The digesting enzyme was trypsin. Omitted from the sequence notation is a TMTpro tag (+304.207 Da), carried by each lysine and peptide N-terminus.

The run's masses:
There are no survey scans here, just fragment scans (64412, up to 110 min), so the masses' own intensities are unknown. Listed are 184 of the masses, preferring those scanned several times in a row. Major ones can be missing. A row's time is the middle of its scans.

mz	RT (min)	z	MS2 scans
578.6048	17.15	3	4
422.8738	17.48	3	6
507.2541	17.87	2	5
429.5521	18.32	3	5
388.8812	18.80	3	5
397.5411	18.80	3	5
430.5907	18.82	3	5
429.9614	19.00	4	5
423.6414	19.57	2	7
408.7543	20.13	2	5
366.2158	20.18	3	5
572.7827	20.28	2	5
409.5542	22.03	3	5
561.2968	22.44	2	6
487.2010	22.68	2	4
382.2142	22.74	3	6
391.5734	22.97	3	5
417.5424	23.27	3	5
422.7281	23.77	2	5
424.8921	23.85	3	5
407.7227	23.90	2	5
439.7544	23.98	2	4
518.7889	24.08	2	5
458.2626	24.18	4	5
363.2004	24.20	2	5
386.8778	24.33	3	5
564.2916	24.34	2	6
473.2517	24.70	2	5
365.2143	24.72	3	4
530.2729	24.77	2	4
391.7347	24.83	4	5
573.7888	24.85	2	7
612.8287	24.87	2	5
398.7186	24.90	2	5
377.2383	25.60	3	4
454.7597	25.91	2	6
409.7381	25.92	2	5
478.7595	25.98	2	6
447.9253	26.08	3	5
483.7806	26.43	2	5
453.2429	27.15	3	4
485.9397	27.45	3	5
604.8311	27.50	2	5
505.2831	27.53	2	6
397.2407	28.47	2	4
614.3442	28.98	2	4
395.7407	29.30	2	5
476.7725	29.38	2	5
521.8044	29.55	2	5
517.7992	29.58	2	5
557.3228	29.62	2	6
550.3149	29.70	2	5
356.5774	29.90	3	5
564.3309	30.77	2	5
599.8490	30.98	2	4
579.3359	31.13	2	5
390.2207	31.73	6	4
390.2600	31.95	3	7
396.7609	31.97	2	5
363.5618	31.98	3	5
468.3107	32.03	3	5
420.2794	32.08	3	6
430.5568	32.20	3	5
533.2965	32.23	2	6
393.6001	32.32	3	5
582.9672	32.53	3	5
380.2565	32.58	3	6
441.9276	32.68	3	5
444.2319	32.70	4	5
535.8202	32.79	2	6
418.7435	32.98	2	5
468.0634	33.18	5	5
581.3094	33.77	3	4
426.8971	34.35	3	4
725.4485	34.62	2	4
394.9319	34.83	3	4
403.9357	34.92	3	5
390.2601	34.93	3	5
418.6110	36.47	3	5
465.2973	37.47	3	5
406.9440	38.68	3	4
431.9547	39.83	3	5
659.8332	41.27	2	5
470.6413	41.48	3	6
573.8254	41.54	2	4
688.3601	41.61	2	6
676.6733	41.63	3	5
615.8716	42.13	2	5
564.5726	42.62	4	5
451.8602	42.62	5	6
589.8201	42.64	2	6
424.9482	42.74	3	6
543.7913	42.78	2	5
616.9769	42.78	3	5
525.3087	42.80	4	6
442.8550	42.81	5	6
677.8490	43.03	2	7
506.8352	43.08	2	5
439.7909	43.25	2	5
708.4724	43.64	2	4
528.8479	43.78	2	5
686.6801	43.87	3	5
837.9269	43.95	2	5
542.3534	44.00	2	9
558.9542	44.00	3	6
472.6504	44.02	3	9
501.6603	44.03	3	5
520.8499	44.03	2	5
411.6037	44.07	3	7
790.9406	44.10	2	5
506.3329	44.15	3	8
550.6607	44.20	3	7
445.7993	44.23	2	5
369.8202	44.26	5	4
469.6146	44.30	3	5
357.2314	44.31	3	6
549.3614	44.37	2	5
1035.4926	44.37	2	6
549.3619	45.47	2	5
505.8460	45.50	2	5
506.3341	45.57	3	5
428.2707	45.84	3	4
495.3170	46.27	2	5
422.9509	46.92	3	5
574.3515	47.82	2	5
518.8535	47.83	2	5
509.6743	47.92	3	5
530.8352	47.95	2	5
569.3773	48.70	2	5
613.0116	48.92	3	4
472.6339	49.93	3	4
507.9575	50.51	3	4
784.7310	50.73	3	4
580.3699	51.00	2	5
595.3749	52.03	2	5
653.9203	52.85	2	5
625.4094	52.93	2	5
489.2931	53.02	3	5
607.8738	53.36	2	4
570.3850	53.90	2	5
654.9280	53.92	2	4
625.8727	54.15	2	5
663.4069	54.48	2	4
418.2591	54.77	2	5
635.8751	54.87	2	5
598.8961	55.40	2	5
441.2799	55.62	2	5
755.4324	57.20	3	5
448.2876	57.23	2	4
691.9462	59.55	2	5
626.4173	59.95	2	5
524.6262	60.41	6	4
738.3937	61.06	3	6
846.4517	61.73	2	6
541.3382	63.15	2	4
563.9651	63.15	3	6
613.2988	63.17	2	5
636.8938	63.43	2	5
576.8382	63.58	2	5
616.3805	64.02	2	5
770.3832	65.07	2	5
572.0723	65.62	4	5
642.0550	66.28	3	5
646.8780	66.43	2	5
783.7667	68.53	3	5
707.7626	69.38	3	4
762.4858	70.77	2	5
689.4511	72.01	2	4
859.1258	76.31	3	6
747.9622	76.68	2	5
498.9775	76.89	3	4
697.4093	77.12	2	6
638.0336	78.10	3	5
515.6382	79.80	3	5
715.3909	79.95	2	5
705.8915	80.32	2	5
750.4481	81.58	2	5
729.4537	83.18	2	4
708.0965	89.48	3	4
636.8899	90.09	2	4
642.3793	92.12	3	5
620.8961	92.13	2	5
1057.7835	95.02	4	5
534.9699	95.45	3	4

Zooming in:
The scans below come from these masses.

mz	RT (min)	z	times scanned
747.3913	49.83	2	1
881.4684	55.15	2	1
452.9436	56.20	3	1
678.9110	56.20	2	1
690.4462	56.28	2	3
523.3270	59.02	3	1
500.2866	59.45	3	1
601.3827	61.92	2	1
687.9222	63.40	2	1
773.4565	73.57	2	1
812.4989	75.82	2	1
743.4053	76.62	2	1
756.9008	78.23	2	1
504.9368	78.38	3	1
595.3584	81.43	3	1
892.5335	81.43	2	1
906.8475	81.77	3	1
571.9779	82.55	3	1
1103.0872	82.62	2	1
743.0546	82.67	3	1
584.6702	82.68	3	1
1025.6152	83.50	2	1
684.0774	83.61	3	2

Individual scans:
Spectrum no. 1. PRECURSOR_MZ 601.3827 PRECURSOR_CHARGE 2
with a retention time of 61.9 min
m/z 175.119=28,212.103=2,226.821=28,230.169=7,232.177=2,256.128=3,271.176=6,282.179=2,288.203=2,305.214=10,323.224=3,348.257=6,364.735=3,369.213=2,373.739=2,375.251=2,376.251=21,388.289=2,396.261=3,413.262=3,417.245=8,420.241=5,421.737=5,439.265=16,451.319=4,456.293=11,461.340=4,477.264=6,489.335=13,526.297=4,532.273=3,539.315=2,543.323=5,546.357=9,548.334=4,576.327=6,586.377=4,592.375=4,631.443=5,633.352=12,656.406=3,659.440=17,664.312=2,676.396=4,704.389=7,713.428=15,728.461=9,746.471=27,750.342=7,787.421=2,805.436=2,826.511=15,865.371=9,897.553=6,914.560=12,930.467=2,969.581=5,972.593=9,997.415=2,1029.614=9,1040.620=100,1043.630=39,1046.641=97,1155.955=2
Fragment assignments: [(175.119, "y1 +R"), (288.203, "y2 +I"), (456.293, "y4 +PA"), (543.323, "y5 +S"), (656.406, "y6 +L"), (713.428, "y7 +G"), (826.511, "y8 +I"), (376.251, "b1 +A"), (489.335, "b2 +I"), (546.357, "b3 +G"), (659.440, "b4 +L"), (746.471, "b5 +S"), (914.560, "b7 +PA"), (271.176, "y2-NH3"), (439.265, "y4-NH3"), (526.297, "y5-NH3"), (728.461, "b5-H2O"), (348.257, "a1"), (461.340, "a2"), (631.443, "a4"), (592.375, "precursor-H2O++"), (256.128, "internal SPA"), (282.179, "internal PAI"), (369.213, "internal LSPA"), (305.214, "tag ion")]
Best candidate: AIGLSPAIR (99%)
Likely also present: DGVGATMDSMDLER, 3+, precursor 600.95. Ions: y3 417.245, b2 477.264, y4 532.273, b3 576.327, b4 633.352, b5 704.389, y6 750.342, b6 805.436, y7 865.371

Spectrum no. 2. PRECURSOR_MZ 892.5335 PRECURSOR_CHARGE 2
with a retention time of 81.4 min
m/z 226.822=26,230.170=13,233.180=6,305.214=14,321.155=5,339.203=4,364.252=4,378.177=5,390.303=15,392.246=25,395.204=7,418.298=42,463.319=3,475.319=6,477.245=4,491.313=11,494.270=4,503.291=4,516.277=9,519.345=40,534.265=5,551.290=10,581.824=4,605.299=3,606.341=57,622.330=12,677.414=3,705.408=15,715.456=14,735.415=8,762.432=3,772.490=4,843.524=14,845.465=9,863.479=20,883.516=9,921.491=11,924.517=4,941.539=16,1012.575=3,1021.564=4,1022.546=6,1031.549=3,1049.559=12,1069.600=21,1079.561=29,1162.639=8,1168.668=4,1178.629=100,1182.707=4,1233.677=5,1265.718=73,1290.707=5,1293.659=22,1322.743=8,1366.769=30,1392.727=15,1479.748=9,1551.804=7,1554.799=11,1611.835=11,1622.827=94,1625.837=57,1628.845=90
Fragment assignments: [(503.291, "y5"), (941.539, "y9"), (1012.575, "y10 +A"), (1069.600, "y11 +G"), (1168.668, "y12 +V"), (1265.718, "y13 +P"), (1366.769, "y14 +T"), (418.298, "b1 +L"), (519.345, "b2 +T"), (772.490, "b5 +PVG"), (843.524, "b6 +A"), (1182.707, "b9 +PEL"), (924.517, "y9-NH3"), (390.303, "a1"), (305.214, "tag ion")]
Best candidate: LTPVGAPELVGSALR (99%)
Likely also present: SVDVGTWIAGVGYR, 2+, precursor 892.49. Ions: y3 395.204, b2 491.313, y4 494.270, y5 551.290, b3 606.341, y6 622.330, b4 705.408, y7 735.415, b5 762.432, b6 863.479, y8 921.491, y9 1022.546, b7 1049.559, y10 1079.561, b8 1162.639, y11 1178.629, b9 1233.677, b10 1290.707, y12 1293.659, y13 1392.727

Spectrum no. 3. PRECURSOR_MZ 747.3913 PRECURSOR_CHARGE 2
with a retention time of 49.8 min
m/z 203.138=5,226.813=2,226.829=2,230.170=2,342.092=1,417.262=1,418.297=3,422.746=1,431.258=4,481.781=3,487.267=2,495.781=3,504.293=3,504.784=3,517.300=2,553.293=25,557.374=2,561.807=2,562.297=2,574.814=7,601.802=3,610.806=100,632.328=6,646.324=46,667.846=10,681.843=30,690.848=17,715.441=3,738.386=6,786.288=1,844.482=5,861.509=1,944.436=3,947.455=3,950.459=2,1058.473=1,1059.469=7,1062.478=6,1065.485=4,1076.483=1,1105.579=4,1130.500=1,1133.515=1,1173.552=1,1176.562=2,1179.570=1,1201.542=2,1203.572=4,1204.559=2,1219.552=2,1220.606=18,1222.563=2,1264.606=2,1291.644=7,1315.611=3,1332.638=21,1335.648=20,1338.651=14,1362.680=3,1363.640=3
Fragment assignments: [(203.138, "y2 +AI"), (1076.483, "y10"), (418.297, "b1 +I"), (861.509, "b5"), (431.258, "b5++"), (495.781, "b6++ +E"), (1105.579, "b7 +D"), (553.293, "b7++"), (1220.606, "b8 +D"), (610.806, "b8++"), (1291.644, "b9 +A"), (646.324, "b9++"), (1362.680, "b10 +A"), (681.843, "b10++"), (1058.473, "y10-H2O"), (557.374, "b2-NH3"), (715.441, "b4-NH3"), (844.482, "b5-NH3"), (422.746, "b5-NH3++"), (487.267, "b6-NH3++"), (1203.572, "b8-NH3"), (601.802, "b8-H2O++"), (738.386, "precursor-H2O++")]
Best candidate: IRTGEEDDAAI (99%)

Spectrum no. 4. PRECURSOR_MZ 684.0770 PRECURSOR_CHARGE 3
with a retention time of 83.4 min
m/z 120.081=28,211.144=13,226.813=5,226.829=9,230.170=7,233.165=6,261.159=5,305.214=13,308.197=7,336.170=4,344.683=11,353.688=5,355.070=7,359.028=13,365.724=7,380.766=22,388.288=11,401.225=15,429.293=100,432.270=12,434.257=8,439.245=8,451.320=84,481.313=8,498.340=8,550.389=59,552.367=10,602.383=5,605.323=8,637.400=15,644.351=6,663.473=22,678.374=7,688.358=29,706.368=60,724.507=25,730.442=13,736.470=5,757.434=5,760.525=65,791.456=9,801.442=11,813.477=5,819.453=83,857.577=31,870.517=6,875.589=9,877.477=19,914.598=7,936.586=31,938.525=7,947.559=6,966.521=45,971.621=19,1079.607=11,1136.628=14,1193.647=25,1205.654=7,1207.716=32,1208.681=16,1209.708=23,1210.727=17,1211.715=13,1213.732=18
Fragment assignments: [(451.320, "y1 +K"), (550.389, "y2 +V"), (663.473, "y3 +L"), (760.525, "y4 +P"), (380.766, "y4++"), (857.577, "y5 +P"), (429.293, "y5++"), (914.598, "y6 +G"), (971.621, "y7 +G"), (434.257, "b1 +E"), (605.323, "b3 +NG"), (706.368, "b4 +T"), (819.453, "b5 +I"), (966.521, "b6 +F"), (1079.607, "b7 +L"), (1136.628, "b8 +G"), (1193.647, "b9 +G"), (688.358, "b4-H2O"), (801.442, "b5-H2O"), (678.374, "a4"), (791.456, "a5"), (938.525, "a6"), (211.144, "internal PL"), (233.165, "internal IF-CO"), (261.159, "internal IF"), (308.197, "internal PPL"), (120.081, "Imm-F"), (305.214, "tag ion")]
Best candidate: ENGTIFLGGPPLVK (99%)

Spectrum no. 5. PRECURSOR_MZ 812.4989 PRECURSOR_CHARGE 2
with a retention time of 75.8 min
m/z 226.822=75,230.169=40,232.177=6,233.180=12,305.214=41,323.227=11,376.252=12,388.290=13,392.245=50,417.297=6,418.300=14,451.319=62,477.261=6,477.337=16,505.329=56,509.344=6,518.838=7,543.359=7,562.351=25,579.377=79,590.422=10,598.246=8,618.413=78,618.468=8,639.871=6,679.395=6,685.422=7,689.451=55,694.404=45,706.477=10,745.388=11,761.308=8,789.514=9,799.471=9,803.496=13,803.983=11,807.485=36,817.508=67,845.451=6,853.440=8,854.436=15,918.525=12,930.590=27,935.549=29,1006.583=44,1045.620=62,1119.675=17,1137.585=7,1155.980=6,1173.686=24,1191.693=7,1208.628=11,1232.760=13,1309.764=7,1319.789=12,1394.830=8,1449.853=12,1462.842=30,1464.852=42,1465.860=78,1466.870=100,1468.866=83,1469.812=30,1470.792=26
Fragment assignments: [(451.319, "y1 +K"), (579.377, "y2 +Q"), (694.404, "y3 +D"), (807.485, "y4 +L"), (935.549, "y5 +Q"), (1006.583, "y6 +A"), (1119.675, "y7 +L"), (1232.760, "y8 +L"), (392.245, "b1 +S"), (505.329, "b2 +L"), (618.413, "b3 +L"), (689.451, "b4 +A"), (817.508, "b5 +Q"), (930.590, "b6 +L"), (1045.620, "b7 +D"), (1173.686, "b8 +Q"), (562.351, "y2-NH3"), (918.525, "y5-NH3"), (477.337, "a2"), (590.422, "a3"), (789.514, "a5"), (803.496, "precursor-H2O++"), (803.983, "precursor-NH3++"), (305.214, "tag ion")]
Best candidate: SLLAQLDQK (99%)

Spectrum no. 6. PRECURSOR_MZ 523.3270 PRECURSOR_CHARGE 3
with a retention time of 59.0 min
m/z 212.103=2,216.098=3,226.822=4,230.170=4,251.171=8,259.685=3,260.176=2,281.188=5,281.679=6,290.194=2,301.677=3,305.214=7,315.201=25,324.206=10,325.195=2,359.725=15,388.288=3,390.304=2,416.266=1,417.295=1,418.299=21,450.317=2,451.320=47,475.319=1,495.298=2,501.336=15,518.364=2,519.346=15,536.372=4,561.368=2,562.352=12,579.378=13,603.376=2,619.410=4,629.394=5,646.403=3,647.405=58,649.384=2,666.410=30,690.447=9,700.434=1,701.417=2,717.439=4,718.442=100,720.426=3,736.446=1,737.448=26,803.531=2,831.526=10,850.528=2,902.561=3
Fragment assignments: [(451.320, "y1 +K"), (579.378, "y2 +Q"), (290.194, "y2++"), (666.410, "y3 +S"), (737.448, "y4 +A"), (850.528, "y5 +I"), (418.299, "b1 +L"), (519.346, "b2 +T"), (647.405, "b3 +Q"), (718.442, "b4 +A"), (831.526, "b5 +I"), (902.561, "b6 +A"), (561.368, "y2-H2O"), (562.352, "y2-NH3"), (281.679, "y2-NH3++"), (649.384, "y3-NH3"), (325.195, "y3-NH3++"), (720.426, "y4-NH3"), (501.336, "b2-H2O"), (629.394, "b3-H2O"), (700.434, "b4-H2O"), (701.417, "b4-NH3"), (390.304, "a1"), (619.410, "a3"), (690.447, "a4"), (803.531, "a5"), (216.098, "internal SQ"), (305.214, "tag ion")]
Best candidate: LTQAIASQK (99%)

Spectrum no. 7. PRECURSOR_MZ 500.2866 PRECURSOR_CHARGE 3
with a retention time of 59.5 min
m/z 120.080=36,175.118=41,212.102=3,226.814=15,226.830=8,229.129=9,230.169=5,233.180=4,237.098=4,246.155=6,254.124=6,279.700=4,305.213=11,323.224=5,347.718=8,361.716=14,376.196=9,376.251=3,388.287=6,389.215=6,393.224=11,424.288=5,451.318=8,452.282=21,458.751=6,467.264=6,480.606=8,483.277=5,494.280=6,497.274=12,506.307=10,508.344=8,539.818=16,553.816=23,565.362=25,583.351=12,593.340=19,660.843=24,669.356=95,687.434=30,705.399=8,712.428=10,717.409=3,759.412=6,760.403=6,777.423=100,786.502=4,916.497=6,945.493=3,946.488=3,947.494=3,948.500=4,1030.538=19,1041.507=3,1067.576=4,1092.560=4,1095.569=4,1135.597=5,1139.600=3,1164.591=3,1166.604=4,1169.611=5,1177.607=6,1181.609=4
Fragment assignments: [(175.118, "y1 +R"), (246.155, "y2 +A"), (393.224, "y3 +F"), (506.307, "y4 +L"), (593.340, "y5 +S"), (777.423, "y7 +PS"), (389.215, "y7++"), (467.264, "y8++ +R"), (452.282, "b1 +F"), (361.716, "b3++ +NR"), (497.274, "b6++ +PSS"), (553.816, "b7++ +L"), (229.129, "y2-NH3"), (376.196, "y3-NH3"), (759.412, "y7-H2O"), (760.403, "y7-NH3"), (916.497, "y8-NH3"), (458.751, "y8-NH3++"), (1030.538, "y9-NH3"), (705.399, "b3-NH3"), (424.288, "a1"), (494.280, "precursor-H2O+++"), (120.080, "Imm-F"), (305.213, "tag ion")]
Best candidate: FNRPSSLFAR (99%)

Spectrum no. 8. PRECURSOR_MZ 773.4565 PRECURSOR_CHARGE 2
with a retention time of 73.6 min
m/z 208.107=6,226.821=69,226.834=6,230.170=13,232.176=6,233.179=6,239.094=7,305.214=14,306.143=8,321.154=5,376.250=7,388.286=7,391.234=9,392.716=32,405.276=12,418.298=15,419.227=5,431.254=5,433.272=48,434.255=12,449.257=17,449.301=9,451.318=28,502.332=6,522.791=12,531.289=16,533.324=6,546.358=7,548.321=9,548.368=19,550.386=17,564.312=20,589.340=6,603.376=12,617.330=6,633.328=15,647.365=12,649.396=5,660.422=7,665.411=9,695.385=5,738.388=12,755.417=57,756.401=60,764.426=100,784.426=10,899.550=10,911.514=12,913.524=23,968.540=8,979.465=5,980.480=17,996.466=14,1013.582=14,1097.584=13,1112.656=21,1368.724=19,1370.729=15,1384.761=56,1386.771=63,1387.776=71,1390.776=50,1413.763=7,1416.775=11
Fragment assignments: [(502.332, "y4"), (649.396, "y5 +F"), (899.550, "y7 +HL"), (1013.582, "y8 +N"), (1112.656, "y9 +V"), (434.255, "b1 +E"), (533.324, "b2 +V"), (647.365, "b3 +N"), (784.426, "b4 +H"), (449.257, "b5++ +L"), (522.791, "b6++ +F"), (548.321, "y9-NH3++"), (564.312, "b7-H2O++"), (305.214, "tag ion")]
Best candidate: EVNHLFTIIR (90%)

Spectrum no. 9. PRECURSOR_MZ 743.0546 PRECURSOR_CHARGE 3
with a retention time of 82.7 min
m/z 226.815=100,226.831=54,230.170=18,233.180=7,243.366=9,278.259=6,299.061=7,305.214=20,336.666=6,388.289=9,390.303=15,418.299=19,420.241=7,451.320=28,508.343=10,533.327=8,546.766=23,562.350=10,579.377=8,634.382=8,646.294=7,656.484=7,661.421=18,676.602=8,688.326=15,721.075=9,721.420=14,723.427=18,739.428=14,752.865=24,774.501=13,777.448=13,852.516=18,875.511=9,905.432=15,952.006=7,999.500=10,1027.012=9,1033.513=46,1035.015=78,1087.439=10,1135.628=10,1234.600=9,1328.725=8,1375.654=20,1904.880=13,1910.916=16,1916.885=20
Fragment assignments: [(451.320, "y1 +K"), (508.343, "y2 +G"), (723.427, "y4 +QS"), (546.766, "y7++ +MTD(+21.98)"), (1375.654, "y10 +PAD"), (688.326, "y10++"), (905.432, "y14++"), (418.299, "b1 +L"), (739.428, "b4 +SFS"), (852.516, "b5 +L"), (1135.628, "b8 +PAD"), (634.382, "b3-H2O"), (721.420, "b4-H2O"), (390.303, "a1"), (305.214, "tag ion")]
Best candidate: LSFSLPADMTDQSGK plus a sodium ion in place of a proton (+21.982 Da), site not determined (90%)

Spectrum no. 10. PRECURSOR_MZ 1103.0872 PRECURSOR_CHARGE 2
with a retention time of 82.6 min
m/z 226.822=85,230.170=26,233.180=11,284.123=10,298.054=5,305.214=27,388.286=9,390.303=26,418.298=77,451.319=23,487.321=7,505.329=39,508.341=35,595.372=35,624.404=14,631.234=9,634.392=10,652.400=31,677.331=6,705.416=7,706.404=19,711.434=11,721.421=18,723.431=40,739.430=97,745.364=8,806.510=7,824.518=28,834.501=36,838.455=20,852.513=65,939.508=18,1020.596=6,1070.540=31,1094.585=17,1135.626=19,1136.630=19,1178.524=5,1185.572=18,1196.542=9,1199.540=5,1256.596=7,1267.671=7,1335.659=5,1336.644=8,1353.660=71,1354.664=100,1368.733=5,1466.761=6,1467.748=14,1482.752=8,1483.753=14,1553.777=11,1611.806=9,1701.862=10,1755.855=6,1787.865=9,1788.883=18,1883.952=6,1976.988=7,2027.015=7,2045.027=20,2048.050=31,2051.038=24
Relative to scan 9, the neutral mass is about 21.98 Da lighter. Shared peaks include that scan's b1, b4, b5, b8, y1, y2 and y4. Moved by the same mass, divided by the ion's charge: scan 9's y10 to 1353.660, y10++ to 677.331.
Fragment assignments: [(451.319, "y1 +K"), (508.341, "y2 +G"), (595.372, "y3 +S"), (723.431, "y4 +Q"), (838.455, "y5 +D"), (939.508, "y6 +T"), (1070.540, "y7 +M"), (1185.572, "y8 +D"), (1256.596, "y9 +A"), (1353.660, "y10 +P"), (677.331, "y10++"), (1466.761, "y11 +L"), (1553.777, "y12 +S"), (1787.865, "y14 +SF"), (418.298, "b1 +L"), (505.329, "b2 +S"), (652.400, "b3 +F"), (739.430, "b4 +S"), (852.513, "b5 +L"), (1020.596, "b7 +PA"), (1135.626, "b8 +D"), (1482.752, "b11 +MTD"), (705.416, "y4-H2O"), (706.404, "y4-NH3"), (1335.659, "y10-H2O"), (1336.644, "y10-NH3"), (487.321, "b2-H2O"), (634.392, "b3-H2O"), (721.421, "b4-H2O"), (834.501, "b5-H2O"), (390.303, "a1"), (624.404, "a3"), (711.434, "a4"), (824.518, "a5"), (1094.585, "precursor-NH3++"), (284.123, "internal PAD"), (631.234, "internal PADMTD"), (305.214, "tag ion"), (1136.630, "b8 iso1"), (1354.664, "y10 iso1"), (1483.753, "b11 iso1"), (1788.883, "y14 iso1")]
Best candidate: LSFSLPADMTDQSGK (99%)

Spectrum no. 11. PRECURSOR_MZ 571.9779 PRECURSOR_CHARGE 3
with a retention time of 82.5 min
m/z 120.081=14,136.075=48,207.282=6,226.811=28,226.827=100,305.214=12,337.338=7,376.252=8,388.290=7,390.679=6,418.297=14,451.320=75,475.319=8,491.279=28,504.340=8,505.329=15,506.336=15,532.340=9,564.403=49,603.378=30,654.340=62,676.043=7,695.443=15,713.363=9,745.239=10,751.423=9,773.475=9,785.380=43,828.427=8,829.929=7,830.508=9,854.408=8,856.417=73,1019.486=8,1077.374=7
Fragment assignments: [(451.320, "y1 +K"), (564.403, "y2 +L"), (695.443, "y3 +M"), (376.252, "b1 +A"), (491.279, "b2 +D"), (654.340, "b3 +Y"), (785.380, "b4 +M"), (856.417, "b5 +A"), (1019.486, "b6 +Y"), (828.427, "a5"), (136.075, "Imm-Y"), (305.214, "tag ion")]
Best candidate: ADYMAYMLK (99%)

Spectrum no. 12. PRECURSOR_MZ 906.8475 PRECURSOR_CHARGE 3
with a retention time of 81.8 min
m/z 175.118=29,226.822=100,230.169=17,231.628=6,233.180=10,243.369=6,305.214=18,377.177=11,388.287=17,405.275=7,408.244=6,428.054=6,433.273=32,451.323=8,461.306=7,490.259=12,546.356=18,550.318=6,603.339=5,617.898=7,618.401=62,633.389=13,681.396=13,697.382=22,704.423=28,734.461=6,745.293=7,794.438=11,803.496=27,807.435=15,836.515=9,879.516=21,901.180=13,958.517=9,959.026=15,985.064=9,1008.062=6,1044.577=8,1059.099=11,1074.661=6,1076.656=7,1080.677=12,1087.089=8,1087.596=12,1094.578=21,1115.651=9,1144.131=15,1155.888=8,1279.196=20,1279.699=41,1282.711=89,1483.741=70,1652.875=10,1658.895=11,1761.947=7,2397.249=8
Fragment assignments: [(175.118, "y1 +R"), (377.177, "y3 +SD"), (490.259, "y4 +I"), (603.339, "y5 +L"), (807.435, "y7 +GF"), (1094.578, "y10 +TSV"), (1483.741, "y13 +PYE"), (958.517, "y14++ +K"), (1008.062, "y15++ +V"), (1087.089, "y17++ +SA"), (433.273, "b1 +Q"), (546.356, "b2 +I"), (633.389, "b3 +S"), (704.423, "b4 +A"), (803.496, "b5 +V"), (618.401, "b6++ +K"), (985.064, "b13++"), (405.275, "a1"), (901.180, "precursor-NH3+++"), (305.214, "tag ion"), (959.026, "y14++ iso1"), (1087.596, "y17++ iso1")]
Best candidate: QISAVKPYETSVGFLISDR (99%)

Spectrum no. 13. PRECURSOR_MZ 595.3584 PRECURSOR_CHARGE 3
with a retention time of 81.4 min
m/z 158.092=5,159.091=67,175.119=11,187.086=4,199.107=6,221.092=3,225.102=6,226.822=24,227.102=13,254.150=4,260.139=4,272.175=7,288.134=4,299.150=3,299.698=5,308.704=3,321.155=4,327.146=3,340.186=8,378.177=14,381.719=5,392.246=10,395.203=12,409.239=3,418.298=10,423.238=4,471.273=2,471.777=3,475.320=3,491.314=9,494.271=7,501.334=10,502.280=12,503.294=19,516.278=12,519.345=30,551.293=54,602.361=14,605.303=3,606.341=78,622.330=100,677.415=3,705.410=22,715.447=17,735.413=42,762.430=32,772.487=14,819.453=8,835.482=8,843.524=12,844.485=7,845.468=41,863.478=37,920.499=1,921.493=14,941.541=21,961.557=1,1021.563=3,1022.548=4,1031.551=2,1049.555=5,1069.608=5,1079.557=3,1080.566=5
Same neutral mass as scan 2, at another charge and at about the same time. Shared peaks include that scan's b1, b2, b5, b6, y5 and y9.
Fragment assignments: [(175.119, "y1 +R"), (503.294, "y5"), (602.361, "y6 +V"), (715.447, "y7 +L"), (844.485, "y8 +E"), (941.541, "y9 +P"), (471.273, "y9++"), (418.298, "b1 +L"), (519.345, "b2 +T"), (772.487, "b5 +PVG"), (843.524, "b6 +A"), (158.092, "y1-NH3"), (501.334, "b2-H2O"), (471.777, "y9++ iso1")]
Best candidate: LTPVGAPELVGSALR (99%)
Likely also present: SVDVGTWIAGVGYR, 3+, precursor 595.33. Ions: y3 395.203, b2 491.314, y4 494.271, y5 551.293, b3 606.341, y6 622.330, b4 705.410, y7 735.413, b5 762.430, b6 863.478, y8 921.493, b7 1049.555, y10 1079.557

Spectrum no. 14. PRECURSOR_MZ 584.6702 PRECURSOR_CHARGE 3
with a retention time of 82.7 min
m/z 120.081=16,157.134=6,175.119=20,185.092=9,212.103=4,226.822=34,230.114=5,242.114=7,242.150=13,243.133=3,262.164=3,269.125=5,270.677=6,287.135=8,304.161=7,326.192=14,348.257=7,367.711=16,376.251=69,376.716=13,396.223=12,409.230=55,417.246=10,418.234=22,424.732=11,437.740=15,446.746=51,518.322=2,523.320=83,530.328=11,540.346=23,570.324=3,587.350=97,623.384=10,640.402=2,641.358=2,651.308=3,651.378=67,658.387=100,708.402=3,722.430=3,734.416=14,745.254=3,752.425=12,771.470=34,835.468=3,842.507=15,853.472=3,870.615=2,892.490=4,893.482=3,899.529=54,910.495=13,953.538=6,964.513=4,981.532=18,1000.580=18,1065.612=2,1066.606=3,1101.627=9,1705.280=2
Fragment assignments: [(175.119, "y1 +R"), (304.161, "y2 +E"), (417.246, "y3 +I"), (530.328, "y4 +L"), (587.350, "y5 +G"), (658.387, "y6 +A"), (771.470, "y7 +L"), (842.507, "y8 +A"), (899.529, "y9 +G"), (1000.580, "y10 +T"), (1101.627, "y11 +T"), (376.251, "b1 +A"), (523.320, "b2 +F"), (651.378, "b3 +Q"), (752.425, "b4 +T"), (853.472, "b5 +T"), (910.495, "b6 +G"), (981.532, "b7 +A"), (287.135, "y2-NH3"), (570.324, "y5-NH3"), (641.358, "y6-NH3"), (734.416, "b4-H2O"), (835.468, "b5-H2O"), (892.490, "b6-H2O"), (964.513, "b7-NH3"), (348.257, "a1"), (623.384, "a3"), (953.538, "a7"), (212.103, "internal QT-H2O"), (230.114, "internal QT"), (242.150, "internal GAL"), (243.133, "internal IE"), (120.081, "Imm-F")]
Best candidate: AFQTTGALAGLIER (99%)

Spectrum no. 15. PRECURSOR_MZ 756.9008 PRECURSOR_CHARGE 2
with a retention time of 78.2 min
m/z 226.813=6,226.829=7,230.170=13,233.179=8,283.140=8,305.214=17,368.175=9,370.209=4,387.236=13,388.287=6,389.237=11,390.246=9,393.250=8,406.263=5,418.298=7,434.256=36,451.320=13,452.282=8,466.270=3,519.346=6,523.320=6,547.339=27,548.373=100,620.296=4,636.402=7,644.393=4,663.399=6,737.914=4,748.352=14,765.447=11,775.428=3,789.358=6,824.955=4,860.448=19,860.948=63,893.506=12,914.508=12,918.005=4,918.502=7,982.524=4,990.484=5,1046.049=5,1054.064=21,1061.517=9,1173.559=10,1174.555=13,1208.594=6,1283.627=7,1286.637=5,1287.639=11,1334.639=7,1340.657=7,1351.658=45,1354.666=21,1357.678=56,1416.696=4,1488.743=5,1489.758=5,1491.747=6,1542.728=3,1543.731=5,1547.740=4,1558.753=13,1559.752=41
Fragment assignments: [(620.296, "y4"), (748.352, "y5 +Q"), (990.484, "y7 +LE"), (1061.517, "y8 +A"), (452.282, "b1 +F"), (523.320, "b2 +A"), (636.402, "b3 +L"), (765.447, "b4 +E"), (893.506, "b5 +Q"), (305.214, "tag ion")]
Best candidate: FALEQWQMR (90%)

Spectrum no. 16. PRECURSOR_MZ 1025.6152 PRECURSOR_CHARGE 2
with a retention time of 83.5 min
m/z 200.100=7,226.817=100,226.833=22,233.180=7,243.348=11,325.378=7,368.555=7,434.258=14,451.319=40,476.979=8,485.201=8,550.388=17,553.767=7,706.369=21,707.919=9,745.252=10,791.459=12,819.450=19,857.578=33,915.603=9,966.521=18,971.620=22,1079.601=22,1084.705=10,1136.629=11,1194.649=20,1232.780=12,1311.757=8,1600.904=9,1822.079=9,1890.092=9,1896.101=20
The same neutral mass as scan 4, in a different charge state and at about the same time. The peaks in common include that scan's b5, b6, b7, b8, y1, y2, y5 and y7.
Fragment assignments: [(451.319, "y1 +K"), (550.388, "y2 +V"), (857.578, "y5 +PPL"), (971.620, "y7 +GG"), (1084.705, "y8 +L"), (434.258, "b1 +E"), (706.369, "b4 +NGT"), (819.450, "b5 +I"), (966.521, "b6 +F"), (1079.601, "b7 +L"), (1136.629, "b8 +G"), (791.459, "a5")]
Best candidate: ENGTIFLGGPPLVK (99%)

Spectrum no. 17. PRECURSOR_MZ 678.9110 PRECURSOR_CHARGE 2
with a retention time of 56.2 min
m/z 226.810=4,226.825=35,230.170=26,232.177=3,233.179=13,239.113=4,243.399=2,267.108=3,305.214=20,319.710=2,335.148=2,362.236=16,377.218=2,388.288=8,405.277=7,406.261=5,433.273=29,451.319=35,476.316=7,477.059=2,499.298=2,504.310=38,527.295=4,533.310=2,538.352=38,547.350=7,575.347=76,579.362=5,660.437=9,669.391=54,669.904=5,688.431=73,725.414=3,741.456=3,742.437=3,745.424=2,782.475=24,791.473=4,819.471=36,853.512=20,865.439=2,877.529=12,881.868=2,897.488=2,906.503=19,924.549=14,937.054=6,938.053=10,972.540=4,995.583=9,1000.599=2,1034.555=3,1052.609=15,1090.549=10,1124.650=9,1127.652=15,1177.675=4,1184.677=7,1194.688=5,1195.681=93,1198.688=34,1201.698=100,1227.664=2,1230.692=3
Fragment assignments: [(451.319, "y1 +K"), (538.352, "y2 +S"), (669.391, "y3 +M"), (782.475, "y4 +I"), (853.512, "y5 +A"), (924.549, "y6 +A"), (995.583, "y7 +A"), (362.236, "b1 +G"), (433.273, "b2 +A"), (504.310, "b3 +A"), (575.347, "b4 +A"), (688.431, "b5 +I"), (819.471, "b6 +M"), (906.503, "b7 +S"), (405.277, "a2"), (476.316, "a3"), (547.350, "a4"), (660.437, "a5"), (791.473, "a6"), (669.904, "precursor-H2O++"), (305.214, "tag ion")]
Best candidate: GAAAIMSK (99%)

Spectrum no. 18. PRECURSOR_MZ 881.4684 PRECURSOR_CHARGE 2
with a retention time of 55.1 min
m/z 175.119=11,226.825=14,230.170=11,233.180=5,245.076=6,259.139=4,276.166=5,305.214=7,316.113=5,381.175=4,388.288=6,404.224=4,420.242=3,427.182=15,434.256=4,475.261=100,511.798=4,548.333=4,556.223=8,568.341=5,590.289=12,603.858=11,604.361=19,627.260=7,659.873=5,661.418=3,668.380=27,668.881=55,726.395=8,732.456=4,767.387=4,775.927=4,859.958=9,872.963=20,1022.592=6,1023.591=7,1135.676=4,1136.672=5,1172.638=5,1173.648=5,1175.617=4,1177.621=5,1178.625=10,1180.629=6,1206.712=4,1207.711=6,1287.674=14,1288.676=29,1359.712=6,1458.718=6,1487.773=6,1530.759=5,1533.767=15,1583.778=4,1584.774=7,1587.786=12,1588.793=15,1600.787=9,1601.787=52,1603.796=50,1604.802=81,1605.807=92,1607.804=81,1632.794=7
Fragment assignments: [(175.119, "y1 +R"), (276.166, "y2 +T"), (404.224, "y3 +Q"), (475.261, "y4 +A"), (1287.674, "b8"), (259.139, "y2-NH3"), (305.214, "tag ion")]
Best candidate: YTM(+15.99)RTTVNAQTR (55%)

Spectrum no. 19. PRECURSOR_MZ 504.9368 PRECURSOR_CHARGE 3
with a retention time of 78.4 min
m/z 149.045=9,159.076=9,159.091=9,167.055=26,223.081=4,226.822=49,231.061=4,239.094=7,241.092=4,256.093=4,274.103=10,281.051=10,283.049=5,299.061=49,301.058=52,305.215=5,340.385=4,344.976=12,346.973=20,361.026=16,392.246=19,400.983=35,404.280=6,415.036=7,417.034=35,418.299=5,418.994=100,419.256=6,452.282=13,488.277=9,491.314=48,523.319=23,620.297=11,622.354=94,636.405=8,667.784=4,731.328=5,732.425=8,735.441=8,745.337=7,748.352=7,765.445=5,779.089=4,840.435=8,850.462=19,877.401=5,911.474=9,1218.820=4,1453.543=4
The same neutral mass as scan 15, at another charge and at about the same time. Shared peaks include scan 15's b1, b2, b3, b4, y4 and y5.
Fragment assignments: [(620.297, "y4"), (748.352, "y5 +Q"), (877.401, "y6 +E"), (452.282, "b1 +F"), (523.319, "b2 +A"), (636.405, "b3 +L"), (765.445, "b4 +E"), (731.328, "y5-NH3"), (159.091, "Imm-W"), (305.215, "tag ion")]
Best candidate: FALEQWQMR (90%)

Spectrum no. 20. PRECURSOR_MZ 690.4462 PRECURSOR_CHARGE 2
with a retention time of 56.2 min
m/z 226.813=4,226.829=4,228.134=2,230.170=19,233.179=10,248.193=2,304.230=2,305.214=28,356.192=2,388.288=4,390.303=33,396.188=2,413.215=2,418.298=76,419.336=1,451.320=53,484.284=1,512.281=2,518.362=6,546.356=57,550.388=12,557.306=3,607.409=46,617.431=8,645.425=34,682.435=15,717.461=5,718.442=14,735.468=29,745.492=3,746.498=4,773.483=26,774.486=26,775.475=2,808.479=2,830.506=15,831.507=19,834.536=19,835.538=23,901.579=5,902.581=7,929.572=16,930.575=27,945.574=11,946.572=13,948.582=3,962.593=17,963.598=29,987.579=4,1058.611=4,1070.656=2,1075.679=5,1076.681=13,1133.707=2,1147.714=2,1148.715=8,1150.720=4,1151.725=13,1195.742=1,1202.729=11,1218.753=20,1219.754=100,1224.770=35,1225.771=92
Fragment assignments: [(451.320, "y1 +K"), (550.388, "y2 +V"), (607.409, "y3 +G"), (735.468, "y4 +Q"), (834.536, "y5 +V"), (962.593, "y6 +Q"), (418.298, "b1 +I"), (546.356, "b2 +Q"), (645.425, "b3 +V"), (773.483, "b4 +Q"), (830.506, "b5 +G"), (929.572, "b6 +V"), (717.461, "y4-H2O"), (718.442, "y4-NH3"), (945.574, "y6-NH3"), (390.303, "a1"), (518.362, "a2"), (617.431, "a3"), (745.492, "a4"), (901.579, "a6"), (228.134, "internal QV"), (356.192, "internal QVQ"), (413.215, "internal QVQG"), (305.214, "tag ion"), (946.572, "y6-NH3 iso1")]
Best candidate: IQVQGVK (99%)

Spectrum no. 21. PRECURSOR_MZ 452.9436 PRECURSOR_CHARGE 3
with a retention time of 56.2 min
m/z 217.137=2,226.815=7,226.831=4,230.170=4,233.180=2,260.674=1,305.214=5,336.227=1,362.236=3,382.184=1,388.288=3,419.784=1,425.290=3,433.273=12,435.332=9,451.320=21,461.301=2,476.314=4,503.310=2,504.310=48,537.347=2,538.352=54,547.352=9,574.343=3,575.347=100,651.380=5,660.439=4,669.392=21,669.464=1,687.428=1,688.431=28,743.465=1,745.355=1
The same neutral mass as scan 17, at another charge and at about the same time. The peaks in common include that scan's b1, b2, b3, b4, b5, y1, y2 and y3.
Fragment assignments: [(451.320, "y1 +K"), (538.352, "y2 +S"), (669.392, "y3 +M"), (362.236, "b1 +G"), (433.273, "b2 +A"), (504.310, "b3 +A"), (575.347, "b4 +A"), (688.431, "b5 +I"), (260.674, "y2-H2O++"), (651.380, "y3-H2O"), (476.314, "a3"), (547.352, "a4"), (660.439, "a5"), (305.214, "tag ion")]
Best candidate: GAAAIMSK (99%)

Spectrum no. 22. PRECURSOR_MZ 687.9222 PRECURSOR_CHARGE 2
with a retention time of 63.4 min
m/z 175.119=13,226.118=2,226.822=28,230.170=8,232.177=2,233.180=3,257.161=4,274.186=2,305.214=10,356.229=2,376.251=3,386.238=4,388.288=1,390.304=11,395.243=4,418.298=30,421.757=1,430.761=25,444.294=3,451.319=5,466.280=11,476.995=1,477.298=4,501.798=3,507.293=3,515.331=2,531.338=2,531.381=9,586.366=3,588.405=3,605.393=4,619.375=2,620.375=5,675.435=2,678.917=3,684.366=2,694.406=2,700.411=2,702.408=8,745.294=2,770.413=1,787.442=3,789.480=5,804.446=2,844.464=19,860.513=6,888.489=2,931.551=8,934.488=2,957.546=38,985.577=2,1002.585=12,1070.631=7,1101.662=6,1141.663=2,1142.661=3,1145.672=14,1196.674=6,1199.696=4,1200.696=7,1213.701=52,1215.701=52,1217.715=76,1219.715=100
Fragment assignments: [(175.119, "y1 +R"), (274.186, "y2 +V"), (444.294, "y4 +AV"), (515.331, "y5 +A"), (586.366, "y6 +A"), (700.411, "y7 +N"), (787.442, "y8 +S"), (844.464, "y9 +G"), (957.546, "y10 +L"), (418.298, "b1 +L"), (531.381, "b2 +L"), (588.405, "b3 +G"), (675.435, "b4 +S"), (789.480, "b5 +N"), (860.513, "b6 +A"), (931.551, "b7 +A"), (1002.585, "b8 +A"), (1101.662, "b9 +V"), (257.161, "y2-NH3"), (356.229, "y3-NH3"), (770.413, "y8-NH3"), (390.304, "a1"), (678.917, "precursor-H2O++"), (305.214, "tag ion")]
Best candidate: LLGSNAAAVVR (99%)

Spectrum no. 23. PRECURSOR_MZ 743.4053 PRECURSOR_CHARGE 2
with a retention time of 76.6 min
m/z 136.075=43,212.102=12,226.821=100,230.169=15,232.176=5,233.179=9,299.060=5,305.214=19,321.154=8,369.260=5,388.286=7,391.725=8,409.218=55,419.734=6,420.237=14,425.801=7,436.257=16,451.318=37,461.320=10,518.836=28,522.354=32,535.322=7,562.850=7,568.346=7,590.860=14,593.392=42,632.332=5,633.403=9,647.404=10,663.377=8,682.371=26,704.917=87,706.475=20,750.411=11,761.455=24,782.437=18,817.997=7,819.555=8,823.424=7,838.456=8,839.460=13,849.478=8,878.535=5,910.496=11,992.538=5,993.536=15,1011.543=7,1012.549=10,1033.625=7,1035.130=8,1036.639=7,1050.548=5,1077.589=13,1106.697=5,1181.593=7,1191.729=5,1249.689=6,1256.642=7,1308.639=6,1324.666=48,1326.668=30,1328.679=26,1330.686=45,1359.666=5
Fragment assignments: [(409.218, "y3 +AYR"), (823.424, "y7"), (1050.548, "y9 +VQ"), (436.257, "b1 +M"), (535.322, "b2 +V"), (663.377, "b3 +Q"), (750.411, "b4 +S"), (849.478, "b5 +V"), (1077.589, "b7 +LD"), (321.154, "y2-NH3"), (136.075, "Imm-Y"), (305.214, "tag ion")]
Best candidate: MVQSVLDAYR (99%)

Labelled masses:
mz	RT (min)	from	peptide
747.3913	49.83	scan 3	IRTGEEDDAAI
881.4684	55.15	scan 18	YTM(+15.99)RTTVNAQTR (uncertain)
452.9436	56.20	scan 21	GAAAIMSK
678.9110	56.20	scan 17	GAAAIMSK
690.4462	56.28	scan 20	IQVQGVK
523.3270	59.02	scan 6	LTQAIASQK
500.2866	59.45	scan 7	FNRPSSLFAR
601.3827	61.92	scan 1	AIGLSPAIR
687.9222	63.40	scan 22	LLGSNAAAVVR
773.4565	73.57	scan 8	EVNHLFTIIR
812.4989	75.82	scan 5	SLLAQLDQK
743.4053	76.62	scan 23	MVQSVLDAYR
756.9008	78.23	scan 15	FALEQWQMR
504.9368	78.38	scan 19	FALEQWQMR
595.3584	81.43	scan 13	LTPVGAPELVGSALR
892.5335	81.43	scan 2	LTPVGAPELVGSALR
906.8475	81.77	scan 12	QISAVKPYETSVGFLISDR
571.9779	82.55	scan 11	ADYMAYMLK
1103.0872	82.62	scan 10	LSFSLPADMTDQSGK
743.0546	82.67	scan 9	LSFSLPADMTDQSGK + a sodium ion in place of a proton (+21.982 Da) (site open)
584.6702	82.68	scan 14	AFQTTGALAGLIER
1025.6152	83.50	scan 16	ENGTIFLGGPPLVK
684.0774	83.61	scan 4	ENGTIFLGGPPLVK